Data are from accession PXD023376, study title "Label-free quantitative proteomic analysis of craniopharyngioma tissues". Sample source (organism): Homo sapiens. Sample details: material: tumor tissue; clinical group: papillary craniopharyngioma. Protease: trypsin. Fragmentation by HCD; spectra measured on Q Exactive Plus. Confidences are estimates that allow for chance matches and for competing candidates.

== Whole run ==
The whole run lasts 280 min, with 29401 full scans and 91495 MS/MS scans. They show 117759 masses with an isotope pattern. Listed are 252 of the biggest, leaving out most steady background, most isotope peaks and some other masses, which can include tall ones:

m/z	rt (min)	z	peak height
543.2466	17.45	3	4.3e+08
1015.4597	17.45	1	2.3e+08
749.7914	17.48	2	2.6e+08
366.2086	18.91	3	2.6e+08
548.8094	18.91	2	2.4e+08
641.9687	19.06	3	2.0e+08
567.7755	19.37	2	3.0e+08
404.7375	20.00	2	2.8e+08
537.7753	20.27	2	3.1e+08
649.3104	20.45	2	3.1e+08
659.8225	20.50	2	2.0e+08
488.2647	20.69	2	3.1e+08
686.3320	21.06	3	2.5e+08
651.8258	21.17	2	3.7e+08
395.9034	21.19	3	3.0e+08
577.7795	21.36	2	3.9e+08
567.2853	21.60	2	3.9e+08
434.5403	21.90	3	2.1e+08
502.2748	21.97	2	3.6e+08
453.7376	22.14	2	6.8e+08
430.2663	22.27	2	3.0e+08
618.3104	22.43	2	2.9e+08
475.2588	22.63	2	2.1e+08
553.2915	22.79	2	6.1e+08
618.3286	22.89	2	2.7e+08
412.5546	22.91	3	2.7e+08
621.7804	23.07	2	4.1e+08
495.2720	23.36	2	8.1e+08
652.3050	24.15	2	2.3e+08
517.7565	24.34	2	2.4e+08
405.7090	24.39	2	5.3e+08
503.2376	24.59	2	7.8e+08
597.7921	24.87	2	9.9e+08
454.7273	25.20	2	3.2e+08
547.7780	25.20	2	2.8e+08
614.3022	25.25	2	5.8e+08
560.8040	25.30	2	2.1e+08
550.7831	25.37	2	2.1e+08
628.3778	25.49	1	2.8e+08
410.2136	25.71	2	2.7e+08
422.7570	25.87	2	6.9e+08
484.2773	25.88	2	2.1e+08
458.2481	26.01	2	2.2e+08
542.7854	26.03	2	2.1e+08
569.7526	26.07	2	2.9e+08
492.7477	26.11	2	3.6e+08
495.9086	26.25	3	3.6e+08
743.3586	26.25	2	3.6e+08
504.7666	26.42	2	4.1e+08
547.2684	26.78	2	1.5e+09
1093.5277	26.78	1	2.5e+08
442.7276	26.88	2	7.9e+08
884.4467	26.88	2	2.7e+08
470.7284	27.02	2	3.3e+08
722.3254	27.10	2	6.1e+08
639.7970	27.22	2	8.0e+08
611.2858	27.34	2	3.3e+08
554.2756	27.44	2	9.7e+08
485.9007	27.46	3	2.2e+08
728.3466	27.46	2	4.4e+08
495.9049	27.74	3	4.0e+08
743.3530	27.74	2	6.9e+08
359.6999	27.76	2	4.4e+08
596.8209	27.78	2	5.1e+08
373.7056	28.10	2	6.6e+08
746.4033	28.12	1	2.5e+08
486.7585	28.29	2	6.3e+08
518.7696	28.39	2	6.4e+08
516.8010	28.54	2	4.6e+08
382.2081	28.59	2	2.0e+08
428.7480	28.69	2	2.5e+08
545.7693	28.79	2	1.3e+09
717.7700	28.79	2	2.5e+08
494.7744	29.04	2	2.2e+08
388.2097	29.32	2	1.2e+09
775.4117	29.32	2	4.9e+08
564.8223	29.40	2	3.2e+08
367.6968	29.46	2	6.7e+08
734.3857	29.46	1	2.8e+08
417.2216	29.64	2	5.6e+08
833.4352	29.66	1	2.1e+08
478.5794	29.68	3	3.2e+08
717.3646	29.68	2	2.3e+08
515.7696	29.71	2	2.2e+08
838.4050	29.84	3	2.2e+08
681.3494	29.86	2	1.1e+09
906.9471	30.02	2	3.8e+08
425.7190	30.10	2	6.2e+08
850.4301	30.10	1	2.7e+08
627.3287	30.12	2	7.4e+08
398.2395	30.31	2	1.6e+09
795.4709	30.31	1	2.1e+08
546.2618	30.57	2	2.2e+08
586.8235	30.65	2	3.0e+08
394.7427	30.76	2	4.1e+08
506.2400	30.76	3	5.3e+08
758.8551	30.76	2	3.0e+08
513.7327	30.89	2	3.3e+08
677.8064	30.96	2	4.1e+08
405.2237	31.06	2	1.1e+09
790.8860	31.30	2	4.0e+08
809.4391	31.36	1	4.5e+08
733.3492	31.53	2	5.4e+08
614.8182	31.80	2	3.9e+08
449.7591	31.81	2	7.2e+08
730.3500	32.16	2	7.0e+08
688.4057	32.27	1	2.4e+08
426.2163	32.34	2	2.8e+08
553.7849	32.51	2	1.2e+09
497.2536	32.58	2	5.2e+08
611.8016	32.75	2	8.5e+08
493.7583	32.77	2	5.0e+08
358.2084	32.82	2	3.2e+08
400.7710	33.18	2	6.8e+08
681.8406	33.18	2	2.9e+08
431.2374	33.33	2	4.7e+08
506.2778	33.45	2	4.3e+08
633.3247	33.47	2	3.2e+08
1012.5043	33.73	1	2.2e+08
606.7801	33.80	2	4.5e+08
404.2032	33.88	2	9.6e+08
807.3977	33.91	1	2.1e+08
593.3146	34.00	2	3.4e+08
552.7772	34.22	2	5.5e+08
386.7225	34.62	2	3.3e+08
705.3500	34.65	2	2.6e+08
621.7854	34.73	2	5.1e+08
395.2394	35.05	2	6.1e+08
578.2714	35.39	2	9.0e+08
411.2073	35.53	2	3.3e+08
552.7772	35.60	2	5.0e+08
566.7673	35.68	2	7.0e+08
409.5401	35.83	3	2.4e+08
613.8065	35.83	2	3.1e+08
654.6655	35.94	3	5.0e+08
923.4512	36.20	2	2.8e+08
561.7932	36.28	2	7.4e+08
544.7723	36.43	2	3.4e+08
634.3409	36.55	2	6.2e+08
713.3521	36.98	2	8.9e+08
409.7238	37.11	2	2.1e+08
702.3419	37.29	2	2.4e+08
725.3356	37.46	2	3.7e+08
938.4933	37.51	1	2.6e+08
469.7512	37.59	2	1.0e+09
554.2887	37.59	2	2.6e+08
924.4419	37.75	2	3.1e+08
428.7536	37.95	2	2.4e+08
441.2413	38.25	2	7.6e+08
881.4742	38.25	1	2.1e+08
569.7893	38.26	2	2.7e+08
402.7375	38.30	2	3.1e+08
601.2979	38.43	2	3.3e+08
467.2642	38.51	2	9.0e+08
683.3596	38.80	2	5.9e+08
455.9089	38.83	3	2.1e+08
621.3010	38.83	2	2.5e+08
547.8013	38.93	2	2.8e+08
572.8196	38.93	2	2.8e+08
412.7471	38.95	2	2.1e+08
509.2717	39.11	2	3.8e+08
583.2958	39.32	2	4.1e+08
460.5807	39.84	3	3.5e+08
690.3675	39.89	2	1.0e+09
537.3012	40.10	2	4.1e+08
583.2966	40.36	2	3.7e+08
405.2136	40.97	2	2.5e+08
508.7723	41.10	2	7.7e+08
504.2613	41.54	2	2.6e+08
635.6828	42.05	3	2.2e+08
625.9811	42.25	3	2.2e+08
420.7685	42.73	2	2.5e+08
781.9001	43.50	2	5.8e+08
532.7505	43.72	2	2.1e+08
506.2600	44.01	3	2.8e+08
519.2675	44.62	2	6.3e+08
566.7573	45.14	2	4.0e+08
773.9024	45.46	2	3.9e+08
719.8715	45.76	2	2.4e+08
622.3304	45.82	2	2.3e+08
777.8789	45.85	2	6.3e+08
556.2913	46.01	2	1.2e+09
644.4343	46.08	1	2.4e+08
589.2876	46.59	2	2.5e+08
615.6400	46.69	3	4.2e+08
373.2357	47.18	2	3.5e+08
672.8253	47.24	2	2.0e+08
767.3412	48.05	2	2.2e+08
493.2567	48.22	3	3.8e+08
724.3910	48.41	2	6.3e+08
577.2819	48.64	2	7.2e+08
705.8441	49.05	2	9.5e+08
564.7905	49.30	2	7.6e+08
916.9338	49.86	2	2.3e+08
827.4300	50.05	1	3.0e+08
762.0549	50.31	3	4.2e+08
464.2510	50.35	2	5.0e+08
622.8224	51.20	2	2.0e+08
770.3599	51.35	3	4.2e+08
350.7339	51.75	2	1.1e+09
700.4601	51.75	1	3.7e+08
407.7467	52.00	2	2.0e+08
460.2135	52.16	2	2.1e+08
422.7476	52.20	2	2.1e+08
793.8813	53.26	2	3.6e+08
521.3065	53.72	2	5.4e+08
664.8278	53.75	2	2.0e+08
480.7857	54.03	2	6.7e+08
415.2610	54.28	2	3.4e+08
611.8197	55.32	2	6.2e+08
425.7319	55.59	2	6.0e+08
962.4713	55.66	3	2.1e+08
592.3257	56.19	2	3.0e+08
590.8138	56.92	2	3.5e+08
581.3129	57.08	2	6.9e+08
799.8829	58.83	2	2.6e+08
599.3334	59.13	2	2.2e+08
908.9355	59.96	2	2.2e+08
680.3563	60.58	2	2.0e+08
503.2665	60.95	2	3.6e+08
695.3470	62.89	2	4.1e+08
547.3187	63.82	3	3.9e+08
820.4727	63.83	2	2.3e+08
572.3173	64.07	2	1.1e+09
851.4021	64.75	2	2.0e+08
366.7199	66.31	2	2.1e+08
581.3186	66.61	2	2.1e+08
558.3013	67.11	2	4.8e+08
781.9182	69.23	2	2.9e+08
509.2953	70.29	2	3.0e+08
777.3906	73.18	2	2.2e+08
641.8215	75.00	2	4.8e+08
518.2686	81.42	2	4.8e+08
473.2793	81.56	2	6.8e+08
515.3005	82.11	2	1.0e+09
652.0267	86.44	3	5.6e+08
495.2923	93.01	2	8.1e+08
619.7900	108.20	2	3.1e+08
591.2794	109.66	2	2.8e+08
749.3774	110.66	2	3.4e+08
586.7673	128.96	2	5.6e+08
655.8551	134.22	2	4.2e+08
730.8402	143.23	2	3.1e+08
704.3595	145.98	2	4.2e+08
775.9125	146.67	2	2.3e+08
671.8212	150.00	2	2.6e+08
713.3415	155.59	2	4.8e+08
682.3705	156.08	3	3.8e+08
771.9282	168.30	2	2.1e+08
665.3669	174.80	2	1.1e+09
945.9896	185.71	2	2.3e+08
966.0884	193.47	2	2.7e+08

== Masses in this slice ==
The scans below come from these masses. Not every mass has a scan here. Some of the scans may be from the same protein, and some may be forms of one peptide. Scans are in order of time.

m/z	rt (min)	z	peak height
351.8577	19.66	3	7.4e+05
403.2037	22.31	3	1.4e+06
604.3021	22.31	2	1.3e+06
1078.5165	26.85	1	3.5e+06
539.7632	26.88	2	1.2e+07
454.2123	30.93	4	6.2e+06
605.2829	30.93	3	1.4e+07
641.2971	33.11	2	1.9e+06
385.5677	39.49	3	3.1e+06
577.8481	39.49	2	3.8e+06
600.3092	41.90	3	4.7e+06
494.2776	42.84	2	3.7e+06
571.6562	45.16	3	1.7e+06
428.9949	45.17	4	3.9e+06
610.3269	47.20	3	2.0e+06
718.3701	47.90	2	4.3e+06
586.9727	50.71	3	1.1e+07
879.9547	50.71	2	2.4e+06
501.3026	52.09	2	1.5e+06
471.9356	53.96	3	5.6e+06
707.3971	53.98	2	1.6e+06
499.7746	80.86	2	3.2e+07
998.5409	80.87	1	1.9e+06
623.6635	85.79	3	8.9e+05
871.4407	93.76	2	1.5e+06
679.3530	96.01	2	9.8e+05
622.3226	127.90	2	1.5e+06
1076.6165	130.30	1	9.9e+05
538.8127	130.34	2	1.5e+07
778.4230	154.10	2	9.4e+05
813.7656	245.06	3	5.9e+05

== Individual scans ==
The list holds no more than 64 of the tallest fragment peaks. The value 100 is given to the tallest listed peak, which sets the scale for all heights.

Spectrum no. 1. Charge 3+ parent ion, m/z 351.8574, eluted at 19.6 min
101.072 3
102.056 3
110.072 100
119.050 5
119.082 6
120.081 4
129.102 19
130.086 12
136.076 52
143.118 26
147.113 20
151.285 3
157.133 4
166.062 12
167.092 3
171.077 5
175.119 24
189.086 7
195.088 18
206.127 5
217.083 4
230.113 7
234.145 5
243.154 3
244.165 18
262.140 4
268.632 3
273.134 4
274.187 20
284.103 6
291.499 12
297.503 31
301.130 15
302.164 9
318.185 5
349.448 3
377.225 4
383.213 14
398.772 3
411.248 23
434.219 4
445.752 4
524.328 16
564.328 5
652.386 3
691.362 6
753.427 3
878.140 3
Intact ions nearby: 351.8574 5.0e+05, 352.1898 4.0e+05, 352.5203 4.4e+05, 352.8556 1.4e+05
Rank 1: YHTQIHVR
Certainty: 99%
Protein: WD repeat-containing protein 44 (WDR44, Q5JSH3)
What each peak is: 175.119 (y1), 274.187 (y2), 411.248 (y3), 206.127 (y3²⁺), 524.328 (y4), 652.386 (y5), 753.427 (y6), 377.225 (y6²⁺), 445.752 (y7²⁺), 297.503 (y7³⁺), 301.130 (b2), 318.185 (y5-NH3²⁺), 273.134 (a2), 230.113 (internal TQ), 101.072 (immonium Q), 110.072 (immonium H), 136.076 (immonium Y)

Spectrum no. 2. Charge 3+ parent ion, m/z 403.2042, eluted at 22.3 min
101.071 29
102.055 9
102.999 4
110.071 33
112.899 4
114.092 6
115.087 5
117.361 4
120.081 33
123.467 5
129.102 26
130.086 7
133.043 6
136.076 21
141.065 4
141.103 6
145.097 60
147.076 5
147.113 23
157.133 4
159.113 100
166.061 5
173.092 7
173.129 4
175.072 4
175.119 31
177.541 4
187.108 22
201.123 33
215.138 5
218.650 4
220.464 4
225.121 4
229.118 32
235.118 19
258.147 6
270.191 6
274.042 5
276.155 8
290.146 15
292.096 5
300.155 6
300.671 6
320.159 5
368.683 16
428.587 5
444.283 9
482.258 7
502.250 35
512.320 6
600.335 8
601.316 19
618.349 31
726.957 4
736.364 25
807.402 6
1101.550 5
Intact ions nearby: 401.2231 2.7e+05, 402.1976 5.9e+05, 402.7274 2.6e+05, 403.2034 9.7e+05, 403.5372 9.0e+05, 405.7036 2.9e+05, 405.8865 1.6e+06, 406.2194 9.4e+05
Rank 1: TADLAPHPEEK
Certainty: 99%
Protein: Calcium uptake protein 1, mitochondrial (MICU1, Q9BPX6)
What each peak is: 147.113 (y1), 276.155 (y2), 502.250 (y4), 320.159 (y5²⁺), 736.364 (y6), 368.683 (y6²⁺), 807.402 (y7), 173.092 (b2), 129.102 (y1-H2O), 130.086 (y1-NH3), 258.147 (y2-H2O), 145.097 (a2), 300.155 (internal ADL), 102.055 (immonium E), 110.071 (immonium H)

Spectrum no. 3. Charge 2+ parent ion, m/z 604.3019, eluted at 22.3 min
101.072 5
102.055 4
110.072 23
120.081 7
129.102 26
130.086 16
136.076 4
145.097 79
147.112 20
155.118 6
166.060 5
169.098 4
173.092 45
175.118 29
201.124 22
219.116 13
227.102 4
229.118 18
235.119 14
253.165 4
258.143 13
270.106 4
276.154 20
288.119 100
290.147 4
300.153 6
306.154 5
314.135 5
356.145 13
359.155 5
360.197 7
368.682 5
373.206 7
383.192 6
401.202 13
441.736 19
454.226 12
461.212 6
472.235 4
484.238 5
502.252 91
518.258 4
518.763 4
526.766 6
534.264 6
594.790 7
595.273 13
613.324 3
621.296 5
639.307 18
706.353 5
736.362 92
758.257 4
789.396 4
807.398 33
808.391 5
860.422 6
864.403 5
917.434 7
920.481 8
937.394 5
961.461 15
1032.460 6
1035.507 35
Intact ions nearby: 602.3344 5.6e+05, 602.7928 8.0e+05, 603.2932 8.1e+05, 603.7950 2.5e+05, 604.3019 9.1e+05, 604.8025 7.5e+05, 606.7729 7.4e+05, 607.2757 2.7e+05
Same neutral mass as scan 2, at another charge and at about the same time. Shared peaks include scan 2's b2, y1, y2, y4, y6, y6²⁺ and y7.
Rank 1: TADLAPHPEEK
Certainty: 99%
Protein: Calcium uptake protein 1, mitochondrial (MICU1, Q9BPX6)
What each peak is: 147.112 (y1), 276.154 (y2), 502.252 (y4), 639.307 (y5), 736.362 (y6), 368.682 (y6²⁺), 807.398 (y7), 920.481 (y8), 1035.507 (y9), 518.258 (y9²⁺), 173.092 (b2), 288.119 (b3), 401.202 (b4), 472.235 (b5), 706.353 (b7), 129.102 (y1-H2O), 130.086 (y1-NH3), 258.143 (y2-H2O), 484.238 (y4-H2O), 621.296 (y5-H2O), 270.106 (b3-H2O), 383.192 (b4-H2O), 454.226 (b5-H2O), 145.097 (a2), 373.206 (a4), 169.098 (internal AP), 201.124 (internal DL-CO), 227.102 (internal PE), 229.118 (internal DL), 235.119 (internal PH), 300.153 (internal ADL), 306.154 (internal APH), 356.145 (internal PEE), 461.212 (internal PHPE), 102.055 (immonium E), 110.072 (immonium H), 518.763 (y9²⁺+i)

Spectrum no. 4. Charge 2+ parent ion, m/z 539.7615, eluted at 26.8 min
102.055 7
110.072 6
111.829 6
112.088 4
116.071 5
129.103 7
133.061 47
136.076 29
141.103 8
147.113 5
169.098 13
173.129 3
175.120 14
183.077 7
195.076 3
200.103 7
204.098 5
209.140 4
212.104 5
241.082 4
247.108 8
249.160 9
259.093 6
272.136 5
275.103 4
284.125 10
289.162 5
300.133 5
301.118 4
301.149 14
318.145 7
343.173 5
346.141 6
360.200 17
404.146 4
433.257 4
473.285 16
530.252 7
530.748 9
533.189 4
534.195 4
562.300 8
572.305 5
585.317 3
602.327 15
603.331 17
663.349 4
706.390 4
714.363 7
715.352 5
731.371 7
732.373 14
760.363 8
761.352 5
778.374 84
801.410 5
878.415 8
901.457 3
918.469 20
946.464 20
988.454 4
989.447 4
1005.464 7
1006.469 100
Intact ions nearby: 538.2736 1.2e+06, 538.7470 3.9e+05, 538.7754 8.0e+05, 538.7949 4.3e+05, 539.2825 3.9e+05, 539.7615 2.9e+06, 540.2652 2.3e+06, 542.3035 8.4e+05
Rank 1: RYIETDPAN
Certainty: 99%
Protein: Gelsolin (GSN, P06396)
What each peak is: 133.061 (y1), 204.098 (y2), 301.149 (y3), 433.257 (b3), 562.300 (b4), 663.349 (b5), 778.374 (b6), 946.464 (b8), 284.125 (y3-NH3), 760.363 (b6-H2O), 761.352 (b6-NH3), 918.469 (a8), 102.055 (immonium E), 112.088 (immonium R-NH3), 136.076 (immonium Y)

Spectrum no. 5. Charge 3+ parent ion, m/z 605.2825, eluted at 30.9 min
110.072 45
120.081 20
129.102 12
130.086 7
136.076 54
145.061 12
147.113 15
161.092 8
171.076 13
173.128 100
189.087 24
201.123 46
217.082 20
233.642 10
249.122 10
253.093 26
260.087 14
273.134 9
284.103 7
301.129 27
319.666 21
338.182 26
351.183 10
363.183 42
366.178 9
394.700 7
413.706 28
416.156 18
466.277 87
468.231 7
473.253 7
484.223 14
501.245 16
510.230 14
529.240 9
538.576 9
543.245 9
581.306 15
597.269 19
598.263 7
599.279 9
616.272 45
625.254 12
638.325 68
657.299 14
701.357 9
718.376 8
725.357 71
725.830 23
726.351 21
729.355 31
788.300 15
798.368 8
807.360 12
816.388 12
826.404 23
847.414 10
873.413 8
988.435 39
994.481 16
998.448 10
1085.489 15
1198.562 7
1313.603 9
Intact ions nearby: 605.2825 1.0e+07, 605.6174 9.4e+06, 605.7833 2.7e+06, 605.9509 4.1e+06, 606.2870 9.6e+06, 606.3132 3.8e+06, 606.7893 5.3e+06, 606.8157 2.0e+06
Rank 1: SLYHDISGDTSGDYRK
Certainty: 99%
Protein: Annexin A11 (ANXA11, P50995)
What each peak is: 147.113 (y1), 466.277 (y3), 233.642 (y3²⁺), 581.306 (y4), 638.325 (y5), 319.666 (y5²⁺), 725.357 (y6), 363.183 (y6²⁺), 826.404 (y7), 413.706 (y7²⁺), 998.448 (y9), 1085.489 (y10), 543.245 (y10²⁺), 1198.562 (y11), 1313.603 (y12), 657.299 (y12²⁺), 725.830 (y13²⁺), 484.223 (y13³⁺), 807.360 (y14²⁺), 538.576 (y14³⁺), 201.123 (b2), 501.245 (b4), 616.272 (b5), 729.355 (b6), 816.388 (b7), 873.413 (b8), 988.435 (b9), 129.102 (y1-H2O), 130.086 (y1-NH3), 598.263 (b5-H2O), 173.128 (a2), 473.253 (a4), 701.357 (a6), 599.279 (prec-H2O³⁺), 145.061 (internal SG), 161.092 (internal TS-CO), 171.076 (internal TS-H2O), 189.087 (internal TS), 217.082 (internal DT), 253.093 (internal HD), 260.087 (internal SGD), 273.134 (internal YH-CO), 301.129 (internal YH), 366.178 (internal HDI), 416.156 (internal YHD), 529.240 (internal LYHD), 110.072 (immonium H), 136.076 (immonium Y)

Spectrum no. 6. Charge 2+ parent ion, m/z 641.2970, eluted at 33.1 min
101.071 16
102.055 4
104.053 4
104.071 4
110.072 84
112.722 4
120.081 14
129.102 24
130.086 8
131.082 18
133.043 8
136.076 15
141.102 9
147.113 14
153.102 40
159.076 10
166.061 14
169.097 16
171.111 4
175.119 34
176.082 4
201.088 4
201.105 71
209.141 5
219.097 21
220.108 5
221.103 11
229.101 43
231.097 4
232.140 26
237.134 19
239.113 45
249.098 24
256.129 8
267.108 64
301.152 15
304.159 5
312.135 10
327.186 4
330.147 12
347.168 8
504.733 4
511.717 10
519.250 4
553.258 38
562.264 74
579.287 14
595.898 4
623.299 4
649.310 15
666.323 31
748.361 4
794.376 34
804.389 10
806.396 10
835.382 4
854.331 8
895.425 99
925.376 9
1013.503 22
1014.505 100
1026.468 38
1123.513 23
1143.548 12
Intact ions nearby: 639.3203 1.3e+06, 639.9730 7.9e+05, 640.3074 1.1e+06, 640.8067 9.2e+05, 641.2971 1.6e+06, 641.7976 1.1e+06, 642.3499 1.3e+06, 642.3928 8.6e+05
Rank 1: SAPMTQSFQER
Certainty: 99%
Protein: Endonuclease domain-containing 1 protein (ENDOD1, O94919)
What each peak is: 175.119 (y1), 304.159 (y2), 579.287 (y4), 666.323 (y5), 794.376 (y6), 895.425 (y7), 1026.468 (y8), 1123.513 (y9), 562.264 (y9²⁺), 159.076 (b2), 256.129 (b3), 504.733 (y8-H2O²⁺), 553.258 (y9-H2O²⁺), 131.082 (a2), 312.135 (internal PMT-H2O), 330.147 (internal PMT), 101.071 (immonium Q), 102.055 (immonium E), 104.053 (immonium M), 120.081 (immonium F)

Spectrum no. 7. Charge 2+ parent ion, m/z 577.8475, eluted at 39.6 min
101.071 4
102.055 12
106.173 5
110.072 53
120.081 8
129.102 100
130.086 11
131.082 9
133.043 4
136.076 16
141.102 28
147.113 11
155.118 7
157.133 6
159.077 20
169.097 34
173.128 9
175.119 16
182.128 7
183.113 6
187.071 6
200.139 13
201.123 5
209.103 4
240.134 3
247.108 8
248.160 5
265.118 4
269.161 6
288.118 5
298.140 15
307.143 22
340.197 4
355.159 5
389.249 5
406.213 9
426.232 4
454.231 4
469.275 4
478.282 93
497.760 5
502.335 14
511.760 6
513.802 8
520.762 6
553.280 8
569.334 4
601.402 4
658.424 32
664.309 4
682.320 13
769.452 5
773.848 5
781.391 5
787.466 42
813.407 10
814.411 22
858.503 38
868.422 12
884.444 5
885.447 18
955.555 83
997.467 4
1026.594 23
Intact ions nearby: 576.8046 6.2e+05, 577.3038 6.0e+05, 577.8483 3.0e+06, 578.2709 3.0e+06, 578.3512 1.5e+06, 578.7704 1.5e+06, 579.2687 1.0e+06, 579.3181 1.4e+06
Rank 1: KAPAEGVLTLR
Certainty: 99%
Protein: Epidermal growth factor receptor kinase substrate 8-like protein 2 (EPS8L2, Q9H6S3)
What each peak is: 175.119 (y1), 389.249 (y3), 502.335 (y4), 601.402 (y5), 658.424 (y6), 787.466 (y7), 858.503 (y8), 955.555 (y9), 478.282 (y9²⁺), 1026.594 (y10), 513.802 (y10²⁺), 200.139 (b2), 769.452 (y7-H2O), 469.275 (y9-H2O²⁺), 182.128 (b2-H2O), 183.113 (b2-NH3), 240.134 (b5-H2O²⁺), 569.334 (prec-NH3²⁺), 141.102 (internal AP-CO), 169.097 (internal AP), 187.071 (internal EG), 298.140 (internal PAE), 355.159 (internal PAEG), 454.231 (internal PAEGV), 102.055 (immonium E)
Probable co-eluting peptide: TGESVEFVC(cam)K (2+, m/z 578.27): 147.113 (y1), 159.077 (b2), 288.118 (b3), 307.143 (y2), 406.213 (y3), 553.280 (y4), 682.320 (y5), 781.391 (y6), 868.422 (y7), 997.467 (y8)

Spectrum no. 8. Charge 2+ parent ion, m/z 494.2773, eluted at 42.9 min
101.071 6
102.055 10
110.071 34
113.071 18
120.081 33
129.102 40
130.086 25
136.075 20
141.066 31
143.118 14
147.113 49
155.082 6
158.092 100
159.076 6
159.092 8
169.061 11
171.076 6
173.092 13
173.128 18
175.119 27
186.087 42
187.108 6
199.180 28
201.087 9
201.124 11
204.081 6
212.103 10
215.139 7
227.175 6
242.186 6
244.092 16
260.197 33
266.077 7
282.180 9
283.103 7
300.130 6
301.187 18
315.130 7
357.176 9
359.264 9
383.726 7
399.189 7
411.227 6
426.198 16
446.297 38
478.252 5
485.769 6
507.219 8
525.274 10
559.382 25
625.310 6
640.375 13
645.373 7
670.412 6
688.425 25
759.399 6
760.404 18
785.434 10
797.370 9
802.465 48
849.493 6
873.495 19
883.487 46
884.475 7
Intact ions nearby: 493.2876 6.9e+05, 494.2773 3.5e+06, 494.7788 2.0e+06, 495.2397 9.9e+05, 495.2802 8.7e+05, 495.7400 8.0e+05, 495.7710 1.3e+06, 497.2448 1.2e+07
Rank 1: NANELSVLK
Certainty: 99%
Protein: Epidermal growth factor receptor kinase substrate 8-like protein 2 (EPS8L2, Q9H6S3)
What each peak is: 147.113 (y1), 260.197 (y2), 359.264 (y3), 446.297 (y4), 559.382 (y5), 688.425 (y6), 802.465 (y7), 186.087 (b2), 300.130 (b3), 129.102 (y1-H2O), 130.086 (y1-NH3), 242.186 (y2-H2O), 215.139 (y4-NH3²⁺), 670.412 (y6-H2O), 785.434 (y7-NH3), 169.061 (b2-NH3), 283.103 (b3-NH3), 158.092 (a2), 485.769 (prec-NH3²⁺), 173.128 (internal LS-CO), 187.108 (internal SV), 201.124 (internal LS), 244.092 (internal NE), 315.130 (internal ANE), 357.176 (internal NEL), 102.055 (immonium E)

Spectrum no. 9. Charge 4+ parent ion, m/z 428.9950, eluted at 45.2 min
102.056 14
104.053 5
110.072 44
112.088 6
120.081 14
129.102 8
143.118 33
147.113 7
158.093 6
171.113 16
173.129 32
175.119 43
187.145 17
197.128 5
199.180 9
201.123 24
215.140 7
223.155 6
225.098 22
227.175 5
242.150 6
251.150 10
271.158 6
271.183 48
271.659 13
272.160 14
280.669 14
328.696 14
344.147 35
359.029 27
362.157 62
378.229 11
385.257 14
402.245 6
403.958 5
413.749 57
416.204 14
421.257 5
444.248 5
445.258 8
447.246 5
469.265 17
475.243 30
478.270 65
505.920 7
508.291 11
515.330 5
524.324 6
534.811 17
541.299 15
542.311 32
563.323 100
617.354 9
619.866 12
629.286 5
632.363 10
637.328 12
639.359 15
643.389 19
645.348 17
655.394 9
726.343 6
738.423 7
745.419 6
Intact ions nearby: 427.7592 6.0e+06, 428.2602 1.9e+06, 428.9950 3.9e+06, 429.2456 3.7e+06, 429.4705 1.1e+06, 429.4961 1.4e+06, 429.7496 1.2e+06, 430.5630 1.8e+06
Rank 1: SHHLLGLEAVDRPLR
Certainty: 99%
Protein: TBC1 domain family member 2A (TBC1D2, Q9BYX2)
What each peak is: 175.119 (y1), 385.257 (y3), 271.183 (y4²⁺), 328.696 (y5²⁺), 378.229 (y6²⁺), 413.749 (y7²⁺), 478.270 (y8²⁺), 534.811 (y9²⁺), 563.323 (y10²⁺), 619.866 (y11²⁺), 225.098 (b2), 362.157 (b3), 475.243 (b4), 645.348 (b6), 158.093 (y1-NH3), 639.359 (y5-NH3), 738.423 (y6-NH3), 469.265 (y8-H2O²⁺), 344.147 (b3-H2O), 447.246 (a4), 617.354 (a6), 143.118 (internal LG-CO), 171.113 (internal LG), 199.180 (internal LL-CO), 223.155 (internal HL-CO), 227.175 (internal LL), 251.150 (internal HL), 421.257 (internal HLLG), 102.056 (immonium E), 110.072 (immonium H), 112.088 (immonium R-NH3)

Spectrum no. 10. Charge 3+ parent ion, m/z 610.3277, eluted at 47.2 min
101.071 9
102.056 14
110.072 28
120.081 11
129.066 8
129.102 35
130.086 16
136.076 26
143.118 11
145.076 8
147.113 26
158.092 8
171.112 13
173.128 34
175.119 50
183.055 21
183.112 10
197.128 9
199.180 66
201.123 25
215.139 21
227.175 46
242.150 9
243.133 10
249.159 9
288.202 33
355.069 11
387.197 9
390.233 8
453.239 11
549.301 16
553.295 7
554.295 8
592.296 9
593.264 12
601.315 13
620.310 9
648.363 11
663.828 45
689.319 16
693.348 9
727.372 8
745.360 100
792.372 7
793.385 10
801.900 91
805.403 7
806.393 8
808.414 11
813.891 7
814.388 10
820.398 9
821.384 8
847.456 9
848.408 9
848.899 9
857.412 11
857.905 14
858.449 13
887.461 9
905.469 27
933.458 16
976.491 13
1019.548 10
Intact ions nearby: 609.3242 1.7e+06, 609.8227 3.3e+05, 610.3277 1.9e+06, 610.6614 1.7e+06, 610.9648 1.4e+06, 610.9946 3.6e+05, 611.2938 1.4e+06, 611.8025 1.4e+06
Rank 1: LLIYSNNQRPSGVPDR
Certainty: 99%
Protein: Immunoglobulin lambda variable 1-44 (IGLV1-44, P01699) (or a close relative)
What each peak is: 175.119 (y1), 387.197 (y3), 727.372 (y7), 620.310 (y11²⁺), 663.828 (y12²⁺), 745.360 (y13²⁺), 801.900 (y14²⁺), 858.449 (y15²⁺), 227.175 (b2), 158.092 (y1-NH3), 793.385 (y14-NH3²⁺), 199.180 (a2), 197.128 (internal VP), 101.071 (immonium Q), 136.076 (immonium Y)

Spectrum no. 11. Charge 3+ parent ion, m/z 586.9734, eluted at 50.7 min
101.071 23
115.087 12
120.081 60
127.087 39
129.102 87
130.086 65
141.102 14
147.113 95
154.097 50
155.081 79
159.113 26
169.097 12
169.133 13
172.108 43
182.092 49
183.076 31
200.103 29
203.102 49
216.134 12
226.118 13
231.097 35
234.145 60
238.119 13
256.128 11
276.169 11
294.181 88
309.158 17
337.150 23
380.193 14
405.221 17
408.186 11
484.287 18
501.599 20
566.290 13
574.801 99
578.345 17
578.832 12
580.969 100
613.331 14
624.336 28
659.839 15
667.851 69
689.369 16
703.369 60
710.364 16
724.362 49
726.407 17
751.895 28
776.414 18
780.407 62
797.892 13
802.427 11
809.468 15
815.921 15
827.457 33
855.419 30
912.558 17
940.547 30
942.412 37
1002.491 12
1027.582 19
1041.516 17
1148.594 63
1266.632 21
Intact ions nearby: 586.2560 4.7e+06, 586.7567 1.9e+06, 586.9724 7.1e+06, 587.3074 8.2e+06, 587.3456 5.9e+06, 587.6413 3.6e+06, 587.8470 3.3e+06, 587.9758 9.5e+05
Rank 1: QAGPASVPLRTEEEFK
Certainty: 99%
Protein: Protein disulfide-isomerase A3 (PDIA3, P30101)
What each peak is: 147.113 (y1), 294.181 (y2), 1148.594 (y9), 574.801 (y9²⁺), 624.336 (y10²⁺), 667.851 (y11²⁺), 703.369 (y12²⁺), 751.895 (y13²⁺), 501.599 (y13³⁺), 780.407 (y14²⁺), 815.921 (y15²⁺), 200.103 (b2), 129.102 (y1-H2O), 130.086 (y1-NH3), 276.169 (y2-H2O), 566.290 (y9-NH3²⁺), 182.092 (b2-H2O), 183.076 (b2-NH3), 337.150 (b4-NH3), 408.186 (b5-NH3), 659.839 (b13-H2O²⁺), 724.362 (b14-H2O²⁺), 797.892 (b15-H2O²⁺), 101.071 (a1), 172.108 (a2), 580.969 (prec-H2O³⁺), 127.087 (internal GP-CO), 141.102 (internal PA-CO), 155.081 (internal GP), 169.097 (internal PA), 203.102 (internal TE-CO), 226.118 (internal AGP), 231.097 (internal TE), 238.119 (internal PAS-H2O), 256.128 (internal PAS), 120.081 (immonium F)
Probable co-eluting peptide: RVLDELTLSK (2+, m/z 587.35): 234.145 (y2), 484.287 (b4), 613.331 (b5), 827.457 (b7), 940.547 (b8), 1027.582 (b9)

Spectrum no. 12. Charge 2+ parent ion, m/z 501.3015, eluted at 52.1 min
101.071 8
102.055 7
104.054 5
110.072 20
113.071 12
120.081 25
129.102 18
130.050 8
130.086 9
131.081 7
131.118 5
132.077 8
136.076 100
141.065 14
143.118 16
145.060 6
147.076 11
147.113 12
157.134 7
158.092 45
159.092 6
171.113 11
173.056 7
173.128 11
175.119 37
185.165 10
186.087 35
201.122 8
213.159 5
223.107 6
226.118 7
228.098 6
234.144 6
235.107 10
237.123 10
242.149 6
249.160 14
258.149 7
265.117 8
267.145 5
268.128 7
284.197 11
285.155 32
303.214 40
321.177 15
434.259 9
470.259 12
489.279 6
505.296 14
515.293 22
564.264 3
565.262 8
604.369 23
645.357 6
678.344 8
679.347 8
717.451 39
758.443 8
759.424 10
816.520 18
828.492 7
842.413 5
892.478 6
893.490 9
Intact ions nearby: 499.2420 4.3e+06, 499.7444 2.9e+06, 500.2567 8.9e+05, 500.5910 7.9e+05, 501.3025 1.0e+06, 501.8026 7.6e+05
Rank 1: NAVIVALSSK
Certainty: 99%
Protein: Ubiquitin-conjugating enzyme E2 K (UBE2K, P61086)
What each peak is: 147.113 (y1), 234.144 (y2), 321.177 (y3), 434.259 (y4), 505.296 (y5), 604.369 (y6), 717.451 (y7), 816.520 (y8), 186.087 (b2), 285.155 (b3), 129.102 (y1-H2O), 130.086 (y1-NH3), 267.145 (b3-H2O), 268.128 (b3-NH3), 158.092 (a2), 284.197 (internal AVI)

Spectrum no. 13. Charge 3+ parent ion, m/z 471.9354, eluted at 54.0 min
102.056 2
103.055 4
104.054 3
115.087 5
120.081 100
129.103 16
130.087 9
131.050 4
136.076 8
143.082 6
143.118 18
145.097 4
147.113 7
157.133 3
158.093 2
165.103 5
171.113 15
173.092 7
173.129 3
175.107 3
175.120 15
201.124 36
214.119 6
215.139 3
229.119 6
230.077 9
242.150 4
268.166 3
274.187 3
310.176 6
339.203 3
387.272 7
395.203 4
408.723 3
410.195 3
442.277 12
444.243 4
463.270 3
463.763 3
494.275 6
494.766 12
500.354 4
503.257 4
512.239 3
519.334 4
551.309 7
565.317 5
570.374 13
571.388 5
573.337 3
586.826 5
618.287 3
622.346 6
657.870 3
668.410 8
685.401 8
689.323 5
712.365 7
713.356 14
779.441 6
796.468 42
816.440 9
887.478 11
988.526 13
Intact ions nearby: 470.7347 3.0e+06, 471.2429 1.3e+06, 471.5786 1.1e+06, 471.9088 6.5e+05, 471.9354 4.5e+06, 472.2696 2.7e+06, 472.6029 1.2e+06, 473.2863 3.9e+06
Rank 1: VAAALTAMDKPLGR
Certainty: 99%
Protein: Thymidine phosphorylase (TYMP, P19971)
What each peak is: 175.120 (y1), 442.277 (y4), 570.374 (y5), 685.401 (y6), 816.440 (y7), 408.723 (y7²⁺), 887.478 (y8), 444.243 (y8²⁺), 988.526 (y9), 494.766 (y9²⁺), 551.309 (y10²⁺), 586.826 (y11²⁺), 622.346 (y12²⁺), 657.870 (y13²⁺), 171.113 (b2), 242.150 (b3), 158.093 (y1-NH3), 143.118 (a2), 214.119 (internal AAA), 268.166 (internal PLG), 104.054 (immonium M)

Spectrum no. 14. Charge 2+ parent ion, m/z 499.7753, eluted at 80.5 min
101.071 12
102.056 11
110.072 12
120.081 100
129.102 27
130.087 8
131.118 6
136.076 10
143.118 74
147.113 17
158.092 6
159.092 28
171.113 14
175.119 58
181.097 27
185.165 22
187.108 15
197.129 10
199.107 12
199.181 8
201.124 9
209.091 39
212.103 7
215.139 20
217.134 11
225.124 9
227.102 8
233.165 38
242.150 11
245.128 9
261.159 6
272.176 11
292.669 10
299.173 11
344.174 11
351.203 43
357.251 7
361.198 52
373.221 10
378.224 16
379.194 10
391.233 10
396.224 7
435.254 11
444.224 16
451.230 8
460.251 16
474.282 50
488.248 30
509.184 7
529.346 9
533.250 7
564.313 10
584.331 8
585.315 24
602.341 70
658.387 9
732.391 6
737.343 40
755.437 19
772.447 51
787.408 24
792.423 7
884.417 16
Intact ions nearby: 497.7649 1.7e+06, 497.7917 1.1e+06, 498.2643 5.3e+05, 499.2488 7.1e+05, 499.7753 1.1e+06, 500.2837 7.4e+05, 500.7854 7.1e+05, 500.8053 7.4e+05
Rank 1: EPGLQIWR
Certainty: 99%
Protein: Gelsolin (GSN, P06396)
What each peak is: 175.119 (y1), 361.198 (y2), 474.282 (y3), 602.341 (y4), 772.447 (y6), 435.254 (y7²⁺), 227.102 (b2), 158.092 (y1-NH3), 344.174 (y2-NH3), 584.331 (y4-H2O), 585.315 (y4-NH3), 209.091 (b2-H2O), 379.194 (b4-H2O), 102.056 (a1), 199.107 (a2), 299.173 (internal GLQ), 396.224 (internal PGLQ), 101.071 (immonium Q), 159.092 (immonium W)

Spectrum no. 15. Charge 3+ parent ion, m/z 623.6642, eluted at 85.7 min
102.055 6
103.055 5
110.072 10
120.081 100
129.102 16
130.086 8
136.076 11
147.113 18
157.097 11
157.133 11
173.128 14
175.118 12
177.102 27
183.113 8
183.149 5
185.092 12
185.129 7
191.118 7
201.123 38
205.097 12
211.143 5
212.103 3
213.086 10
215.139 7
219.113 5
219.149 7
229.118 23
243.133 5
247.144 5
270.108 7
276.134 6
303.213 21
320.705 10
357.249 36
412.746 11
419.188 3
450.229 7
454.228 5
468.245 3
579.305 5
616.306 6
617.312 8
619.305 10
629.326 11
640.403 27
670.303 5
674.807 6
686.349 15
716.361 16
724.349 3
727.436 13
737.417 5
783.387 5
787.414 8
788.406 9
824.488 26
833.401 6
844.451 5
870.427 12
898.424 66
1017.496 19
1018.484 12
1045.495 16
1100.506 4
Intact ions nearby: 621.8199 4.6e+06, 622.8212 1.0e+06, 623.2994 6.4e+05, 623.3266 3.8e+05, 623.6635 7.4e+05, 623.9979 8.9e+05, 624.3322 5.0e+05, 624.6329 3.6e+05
Rank 1: LRETEGPDFPSPSVPLK
Certainty: 99%
Protein: Synaptotagmin-like protein 1 (SYTL1, Q8IYJ3)
What each peak is: 147.113 (y1), 357.249 (y3), 640.403 (y6), 320.705 (y6²⁺), 727.436 (y7), 824.488 (y8), 412.746 (y8²⁺), 629.326 (b5), 686.349 (b6), 898.424 (b8), 1045.495 (b9), 129.102 (y1-H2O), 130.086 (y1-NH3), 191.118 (b3-H2O²⁺), 870.427 (a8), 1017.496 (a9), 157.097 (internal PS-CO), 183.149 (internal PL-CO), 185.092 (internal PS), 211.143 (internal PL), 213.086 (internal PD), 270.108 (internal GPD), 468.245 (internal PSPSV), 102.055 (immonium E), 120.081 (immonium F)

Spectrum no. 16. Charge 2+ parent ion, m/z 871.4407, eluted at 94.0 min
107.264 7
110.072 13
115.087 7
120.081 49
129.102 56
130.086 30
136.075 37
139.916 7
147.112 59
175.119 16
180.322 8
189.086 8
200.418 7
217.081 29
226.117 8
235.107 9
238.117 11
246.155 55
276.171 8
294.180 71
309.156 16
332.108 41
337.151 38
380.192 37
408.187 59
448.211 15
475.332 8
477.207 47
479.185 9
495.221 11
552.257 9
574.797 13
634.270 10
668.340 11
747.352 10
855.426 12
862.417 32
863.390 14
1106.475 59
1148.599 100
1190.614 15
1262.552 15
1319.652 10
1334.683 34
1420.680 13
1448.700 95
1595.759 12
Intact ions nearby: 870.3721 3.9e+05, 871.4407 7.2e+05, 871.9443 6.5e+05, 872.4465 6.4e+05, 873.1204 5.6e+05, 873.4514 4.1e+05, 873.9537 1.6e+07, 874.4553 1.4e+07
Against scan 11, this peptide measures about 17.03 Da lighter. The peaks in common include scan 11's y1, y2, y9 and y9²⁺.
Rank 1: (pyro)-QAGPASVPLRTEEEFK
Certainty: 99%
Protein: Protein disulfide-isomerase A3 (PDIA3, P30101)
What each peak is: 147.112 (y1), 294.180 (y2), 552.257 (y4), 1148.599 (y9), 574.797 (y9²⁺), 1334.683 (y11), 337.151 (b4), 408.187 (b5), 495.221 (b6), 1190.614 (b12), 1319.652 (b13), 1448.700 (b14), 1595.759 (b15), 129.102 (y1-H2O), 130.086 (y1-NH3), 276.171 (y2-H2O), 477.207 (b6-H2O), 309.156 (a4), 380.192 (a5), 226.117 (internal AGP), 120.081 (immonium F)

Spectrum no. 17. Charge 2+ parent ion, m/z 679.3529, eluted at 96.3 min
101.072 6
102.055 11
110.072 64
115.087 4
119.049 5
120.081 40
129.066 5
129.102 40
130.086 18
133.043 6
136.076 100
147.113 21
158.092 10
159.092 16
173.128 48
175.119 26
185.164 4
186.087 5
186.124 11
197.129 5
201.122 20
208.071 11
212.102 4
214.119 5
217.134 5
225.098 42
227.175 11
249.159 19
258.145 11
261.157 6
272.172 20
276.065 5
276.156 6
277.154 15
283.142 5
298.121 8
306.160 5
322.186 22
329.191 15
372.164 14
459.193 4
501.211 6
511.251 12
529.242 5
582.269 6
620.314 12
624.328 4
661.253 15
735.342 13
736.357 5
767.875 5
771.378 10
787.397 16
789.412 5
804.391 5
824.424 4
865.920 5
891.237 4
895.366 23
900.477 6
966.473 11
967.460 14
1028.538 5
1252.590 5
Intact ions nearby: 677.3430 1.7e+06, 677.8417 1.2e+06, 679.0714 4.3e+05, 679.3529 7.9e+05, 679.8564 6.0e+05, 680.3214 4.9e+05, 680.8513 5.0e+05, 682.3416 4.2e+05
Rank 1: SLEQLYLSYNK
Certainty: 99%
Protein: Volume-regulated anion channel subunit LRRC8E (LRRC8E, Q6NSJ5)
What each peak is: 147.113 (y1), 261.157 (y2), 511.251 (y4), 624.328 (y5), 787.397 (y6), 900.477 (y7), 1028.538 (y8), 201.122 (b2), 129.102 (y1-H2O), 130.086 (y1-NH3), 173.128 (a2), 101.072 (immonium Q), 102.055 (immonium E), 136.076 (immonium Y)

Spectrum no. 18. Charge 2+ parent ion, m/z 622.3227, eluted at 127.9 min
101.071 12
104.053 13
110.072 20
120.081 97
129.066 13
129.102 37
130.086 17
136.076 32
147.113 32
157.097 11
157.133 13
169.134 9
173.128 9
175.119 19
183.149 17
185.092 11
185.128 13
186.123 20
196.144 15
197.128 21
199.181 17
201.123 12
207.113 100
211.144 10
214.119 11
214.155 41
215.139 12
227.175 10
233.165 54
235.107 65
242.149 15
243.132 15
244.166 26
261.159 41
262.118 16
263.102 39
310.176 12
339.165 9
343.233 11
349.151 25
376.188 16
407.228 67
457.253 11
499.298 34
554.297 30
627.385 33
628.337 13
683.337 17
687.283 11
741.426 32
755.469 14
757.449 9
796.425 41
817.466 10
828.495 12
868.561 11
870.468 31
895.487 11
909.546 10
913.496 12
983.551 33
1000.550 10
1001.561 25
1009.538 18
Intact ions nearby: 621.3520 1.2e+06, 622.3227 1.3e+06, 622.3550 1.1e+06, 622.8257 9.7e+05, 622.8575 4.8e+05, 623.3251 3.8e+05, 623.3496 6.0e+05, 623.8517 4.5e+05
Rank 1: SFNVIEFPYK
Certainty: 99%
Protein: Integrin alpha-V (ITGAV, P06756)
What each peak is: 147.113 (y1), 310.176 (y2), 407.228 (y3), 554.297 (y4), 683.337 (y5), 796.425 (y6), 895.487 (y7), 1009.538 (y8), 235.107 (b2), 349.151 (b3), 129.102 (y1-H2O), 130.086 (y1-NH3), 207.113 (a2), 120.081 (immonium F), 136.076 (immonium Y)

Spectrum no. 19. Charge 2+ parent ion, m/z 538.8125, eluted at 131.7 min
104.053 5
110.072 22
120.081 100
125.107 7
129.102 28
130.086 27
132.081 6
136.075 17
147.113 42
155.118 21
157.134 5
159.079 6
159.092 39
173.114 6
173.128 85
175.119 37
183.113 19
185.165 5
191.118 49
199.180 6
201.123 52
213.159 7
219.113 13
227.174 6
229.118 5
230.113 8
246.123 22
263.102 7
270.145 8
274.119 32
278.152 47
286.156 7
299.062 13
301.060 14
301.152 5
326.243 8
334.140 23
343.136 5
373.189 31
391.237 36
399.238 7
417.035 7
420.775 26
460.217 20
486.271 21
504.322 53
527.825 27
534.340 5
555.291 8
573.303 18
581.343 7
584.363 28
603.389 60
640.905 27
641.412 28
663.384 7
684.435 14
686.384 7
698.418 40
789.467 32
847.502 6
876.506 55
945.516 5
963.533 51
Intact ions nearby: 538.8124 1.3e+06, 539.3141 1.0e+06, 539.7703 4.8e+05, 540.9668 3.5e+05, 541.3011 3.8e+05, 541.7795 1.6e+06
Rank 1: LSSWVLLMK
Certainty: 99%
Protein: Alpha-1-antitrypsin (SERPINA1, P01009)
What each peak is: 147.113 (y1), 278.152 (y2), 391.237 (y3), 504.322 (y4), 603.389 (y5), 789.467 (y6), 876.506 (y7), 963.533 (y8), 201.123 (b2), 573.303 (b5), 686.384 (b6), 129.102 (y1-H2O), 130.086 (y1-NH3), 945.516 (y8-H2O), 183.113 (b2-H2O), 270.145 (b3-H2O), 555.291 (b5-H2O), 173.128 (a2), 185.165 (internal VL-CO), 199.180 (internal LL-CO), 213.159 (internal VL), 227.174 (internal LL), 246.123 (internal SW-CO), 274.119 (internal SW), 286.156 (internal WV), 326.243 (internal VLL), 373.189 (internal SWV), 399.238 (internal WVL), 460.217 (internal SSWV), 486.271 (internal SWVL), 104.053 (immonium M), 159.092 (immonium W)

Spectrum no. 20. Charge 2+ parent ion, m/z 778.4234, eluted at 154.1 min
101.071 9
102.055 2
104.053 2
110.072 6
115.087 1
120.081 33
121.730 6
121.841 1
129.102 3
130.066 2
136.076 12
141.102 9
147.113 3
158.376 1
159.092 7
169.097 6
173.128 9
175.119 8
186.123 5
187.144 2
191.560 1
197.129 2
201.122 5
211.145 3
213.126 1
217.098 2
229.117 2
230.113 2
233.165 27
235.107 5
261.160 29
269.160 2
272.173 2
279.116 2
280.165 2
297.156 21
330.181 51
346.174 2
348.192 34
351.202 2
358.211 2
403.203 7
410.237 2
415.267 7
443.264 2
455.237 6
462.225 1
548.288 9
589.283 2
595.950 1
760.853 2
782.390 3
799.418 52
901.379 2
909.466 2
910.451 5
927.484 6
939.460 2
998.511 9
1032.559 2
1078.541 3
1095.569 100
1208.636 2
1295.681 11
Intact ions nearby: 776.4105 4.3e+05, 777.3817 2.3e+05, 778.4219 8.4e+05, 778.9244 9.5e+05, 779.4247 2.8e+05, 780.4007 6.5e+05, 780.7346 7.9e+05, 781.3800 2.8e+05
Rank 1: LFSLPAQPLWNNR
Certainty: 99%
Protein: Double-strand-break repair protein rad21 homolog (RAD21, O60216)
What each peak is: 175.119 (y1), 403.203 (y3), 589.283 (y4), 799.418 (y6), 927.484 (y7), 998.511 (y8), 1095.569 (y9), 548.288 (y9²⁺), 1208.636 (y10), 1295.681 (y11), 261.160 (b2), 348.192 (b3), 782.390 (y6-NH3), 910.451 (y7-NH3), 1078.541 (y9-NH3), 330.181 (b3-H2O), 443.264 (b4-H2O), 233.165 (a2), 141.102 (internal PA-CO), 169.097 (internal PA), 173.128 (internal SL-CO), 201.122 (internal SL), 211.145 (internal LP), 217.098 (internal FS-H2O), 235.107 (internal FS), 297.156 (internal PAQ), 410.237 (internal LPAQ), 101.071 (immonium Q), 120.081 (immonium F), 159.092 (immonium W)

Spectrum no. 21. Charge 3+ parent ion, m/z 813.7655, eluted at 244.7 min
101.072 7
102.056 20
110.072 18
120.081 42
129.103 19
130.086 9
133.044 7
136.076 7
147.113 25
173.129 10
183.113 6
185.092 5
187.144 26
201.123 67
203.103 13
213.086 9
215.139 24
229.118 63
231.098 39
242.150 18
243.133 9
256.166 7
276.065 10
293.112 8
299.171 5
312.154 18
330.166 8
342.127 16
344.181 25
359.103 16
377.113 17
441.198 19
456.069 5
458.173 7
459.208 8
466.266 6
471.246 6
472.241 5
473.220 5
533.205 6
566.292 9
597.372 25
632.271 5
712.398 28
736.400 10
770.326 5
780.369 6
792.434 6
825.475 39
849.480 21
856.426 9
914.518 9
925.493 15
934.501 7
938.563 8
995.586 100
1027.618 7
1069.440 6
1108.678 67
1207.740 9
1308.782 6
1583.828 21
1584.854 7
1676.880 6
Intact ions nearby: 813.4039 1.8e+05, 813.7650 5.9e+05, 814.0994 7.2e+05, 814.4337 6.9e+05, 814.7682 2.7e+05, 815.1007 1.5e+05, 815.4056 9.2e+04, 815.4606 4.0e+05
Rank 1: VETELQGVC(cam)DTVLGLLDSHLIK
Certainty: 99%
Protein: 14-3-3 protein sigma (SFN, P31947)
What each peak is: 147.113 (y1), 187.144 (y3²⁺), 597.372 (y5), 712.398 (y6), 825.475 (y7), 938.563 (y8), 995.586 (y9), 1108.678 (y10), 1207.740 (y11), 1308.782 (y12), 1583.828 (y14), 792.434 (y14²⁺), 934.501 (y17²⁺), 229.118 (b2), 330.166 (b3), 459.208 (b4), 129.103 (y1-H2O), 130.086 (y1-NH3), 925.493 (y17-H2O²⁺), 312.154 (b3-H2O), 441.198 (b4-H2O), 201.123 (a2), 203.103 (internal ET-CO), 213.086 (internal ET-H2O), 215.139 (internal EL-CO), 231.098 (internal ET), 242.150 (internal LQ), 243.133 (internal EL), 276.065 (internal C(cam)D), 299.171 (internal LQG), 344.181 (internal TEL), 359.103 (internal C(cam)DT-H2O), 377.113 (internal C(cam)DT), 472.241 (internal TELQ), 473.220 (internal ETEL), 101.072 (immonium Q), 102.056 (immonium E), 110.072 (immonium H), 133.044 (immonium C(cam))

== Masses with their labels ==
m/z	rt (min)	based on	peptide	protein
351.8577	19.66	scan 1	YHTQIHVR	WDR44
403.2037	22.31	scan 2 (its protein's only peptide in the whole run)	TADLAPHPEEK	MICU1 (rests on one peptide)
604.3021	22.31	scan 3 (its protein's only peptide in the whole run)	TADLAPHPEEK	MICU1 (rests on one peptide)
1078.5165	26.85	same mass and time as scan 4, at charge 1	RYIETDPAN	GSN
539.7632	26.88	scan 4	RYIETDPAN	GSN
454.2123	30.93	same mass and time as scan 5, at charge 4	SLYHDISGDTSGDYRK	ANXA11
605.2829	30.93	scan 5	SLYHDISGDTSGDYRK	ANXA11
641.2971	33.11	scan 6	SAPMTQSFQER	ENDOD1
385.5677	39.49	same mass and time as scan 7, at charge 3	KAPAEGVLTLR	EPS8L2
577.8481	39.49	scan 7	KAPAEGVLTLR	EPS8L2
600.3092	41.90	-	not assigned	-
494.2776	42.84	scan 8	NANELSVLK	EPS8L2
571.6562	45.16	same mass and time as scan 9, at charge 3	SHHLLGLEAVDRPLR	TBC1D2
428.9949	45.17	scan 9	SHHLLGLEAVDRPLR	TBC1D2
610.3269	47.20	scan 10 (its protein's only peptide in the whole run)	LLIYSNNQRPSGVPDR	IGLV1-44 (or a close relative) (rests on one peptide)
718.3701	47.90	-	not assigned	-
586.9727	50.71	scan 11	QAGPASVPLRTEEEFK	PDIA3
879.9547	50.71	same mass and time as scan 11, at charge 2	QAGPASVPLRTEEEFK	PDIA3
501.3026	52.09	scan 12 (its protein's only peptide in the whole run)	NAVIVALSSK	UBE2K (rests on one peptide)
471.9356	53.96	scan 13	VAAALTAMDKPLGR	TYMP
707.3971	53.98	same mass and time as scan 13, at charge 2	VAAALTAMDKPLGR	TYMP
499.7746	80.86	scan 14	EPGLQIWR	GSN
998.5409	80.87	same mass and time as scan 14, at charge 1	EPGLQIWR	GSN
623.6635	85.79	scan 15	LRETEGPDFPSPSVPLK	SYTL1
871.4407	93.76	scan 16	(pyro)-QAGPASVPLRTEEEFK	PDIA3
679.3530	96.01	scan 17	SLEQLYLSYNK	LRRC8E
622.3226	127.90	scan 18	SFNVIEFPYK	ITGAV
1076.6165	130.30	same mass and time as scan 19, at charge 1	LSSWVLLMK	SERPINA1
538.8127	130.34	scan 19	LSSWVLLMK	SERPINA1
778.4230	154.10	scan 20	LFSLPAQPLWNNR	RAD21
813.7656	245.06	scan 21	VETELQGVC(cam)DTVLGLLDSHLIK	SFN

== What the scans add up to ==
- Scans 4 and 14: 2 peptides of Gelsolin (GSN, P06396). These scans cover residues 65-72 and 729-737 of its 782 residues.
- Scans 7 and 8: 2 peptides of Epidermal growth factor receptor kinase substrate 8-like protein 2 (EPS8L2, Q9H6S3). These scans cover residues 295-305 and 507-515 of its 715 residues.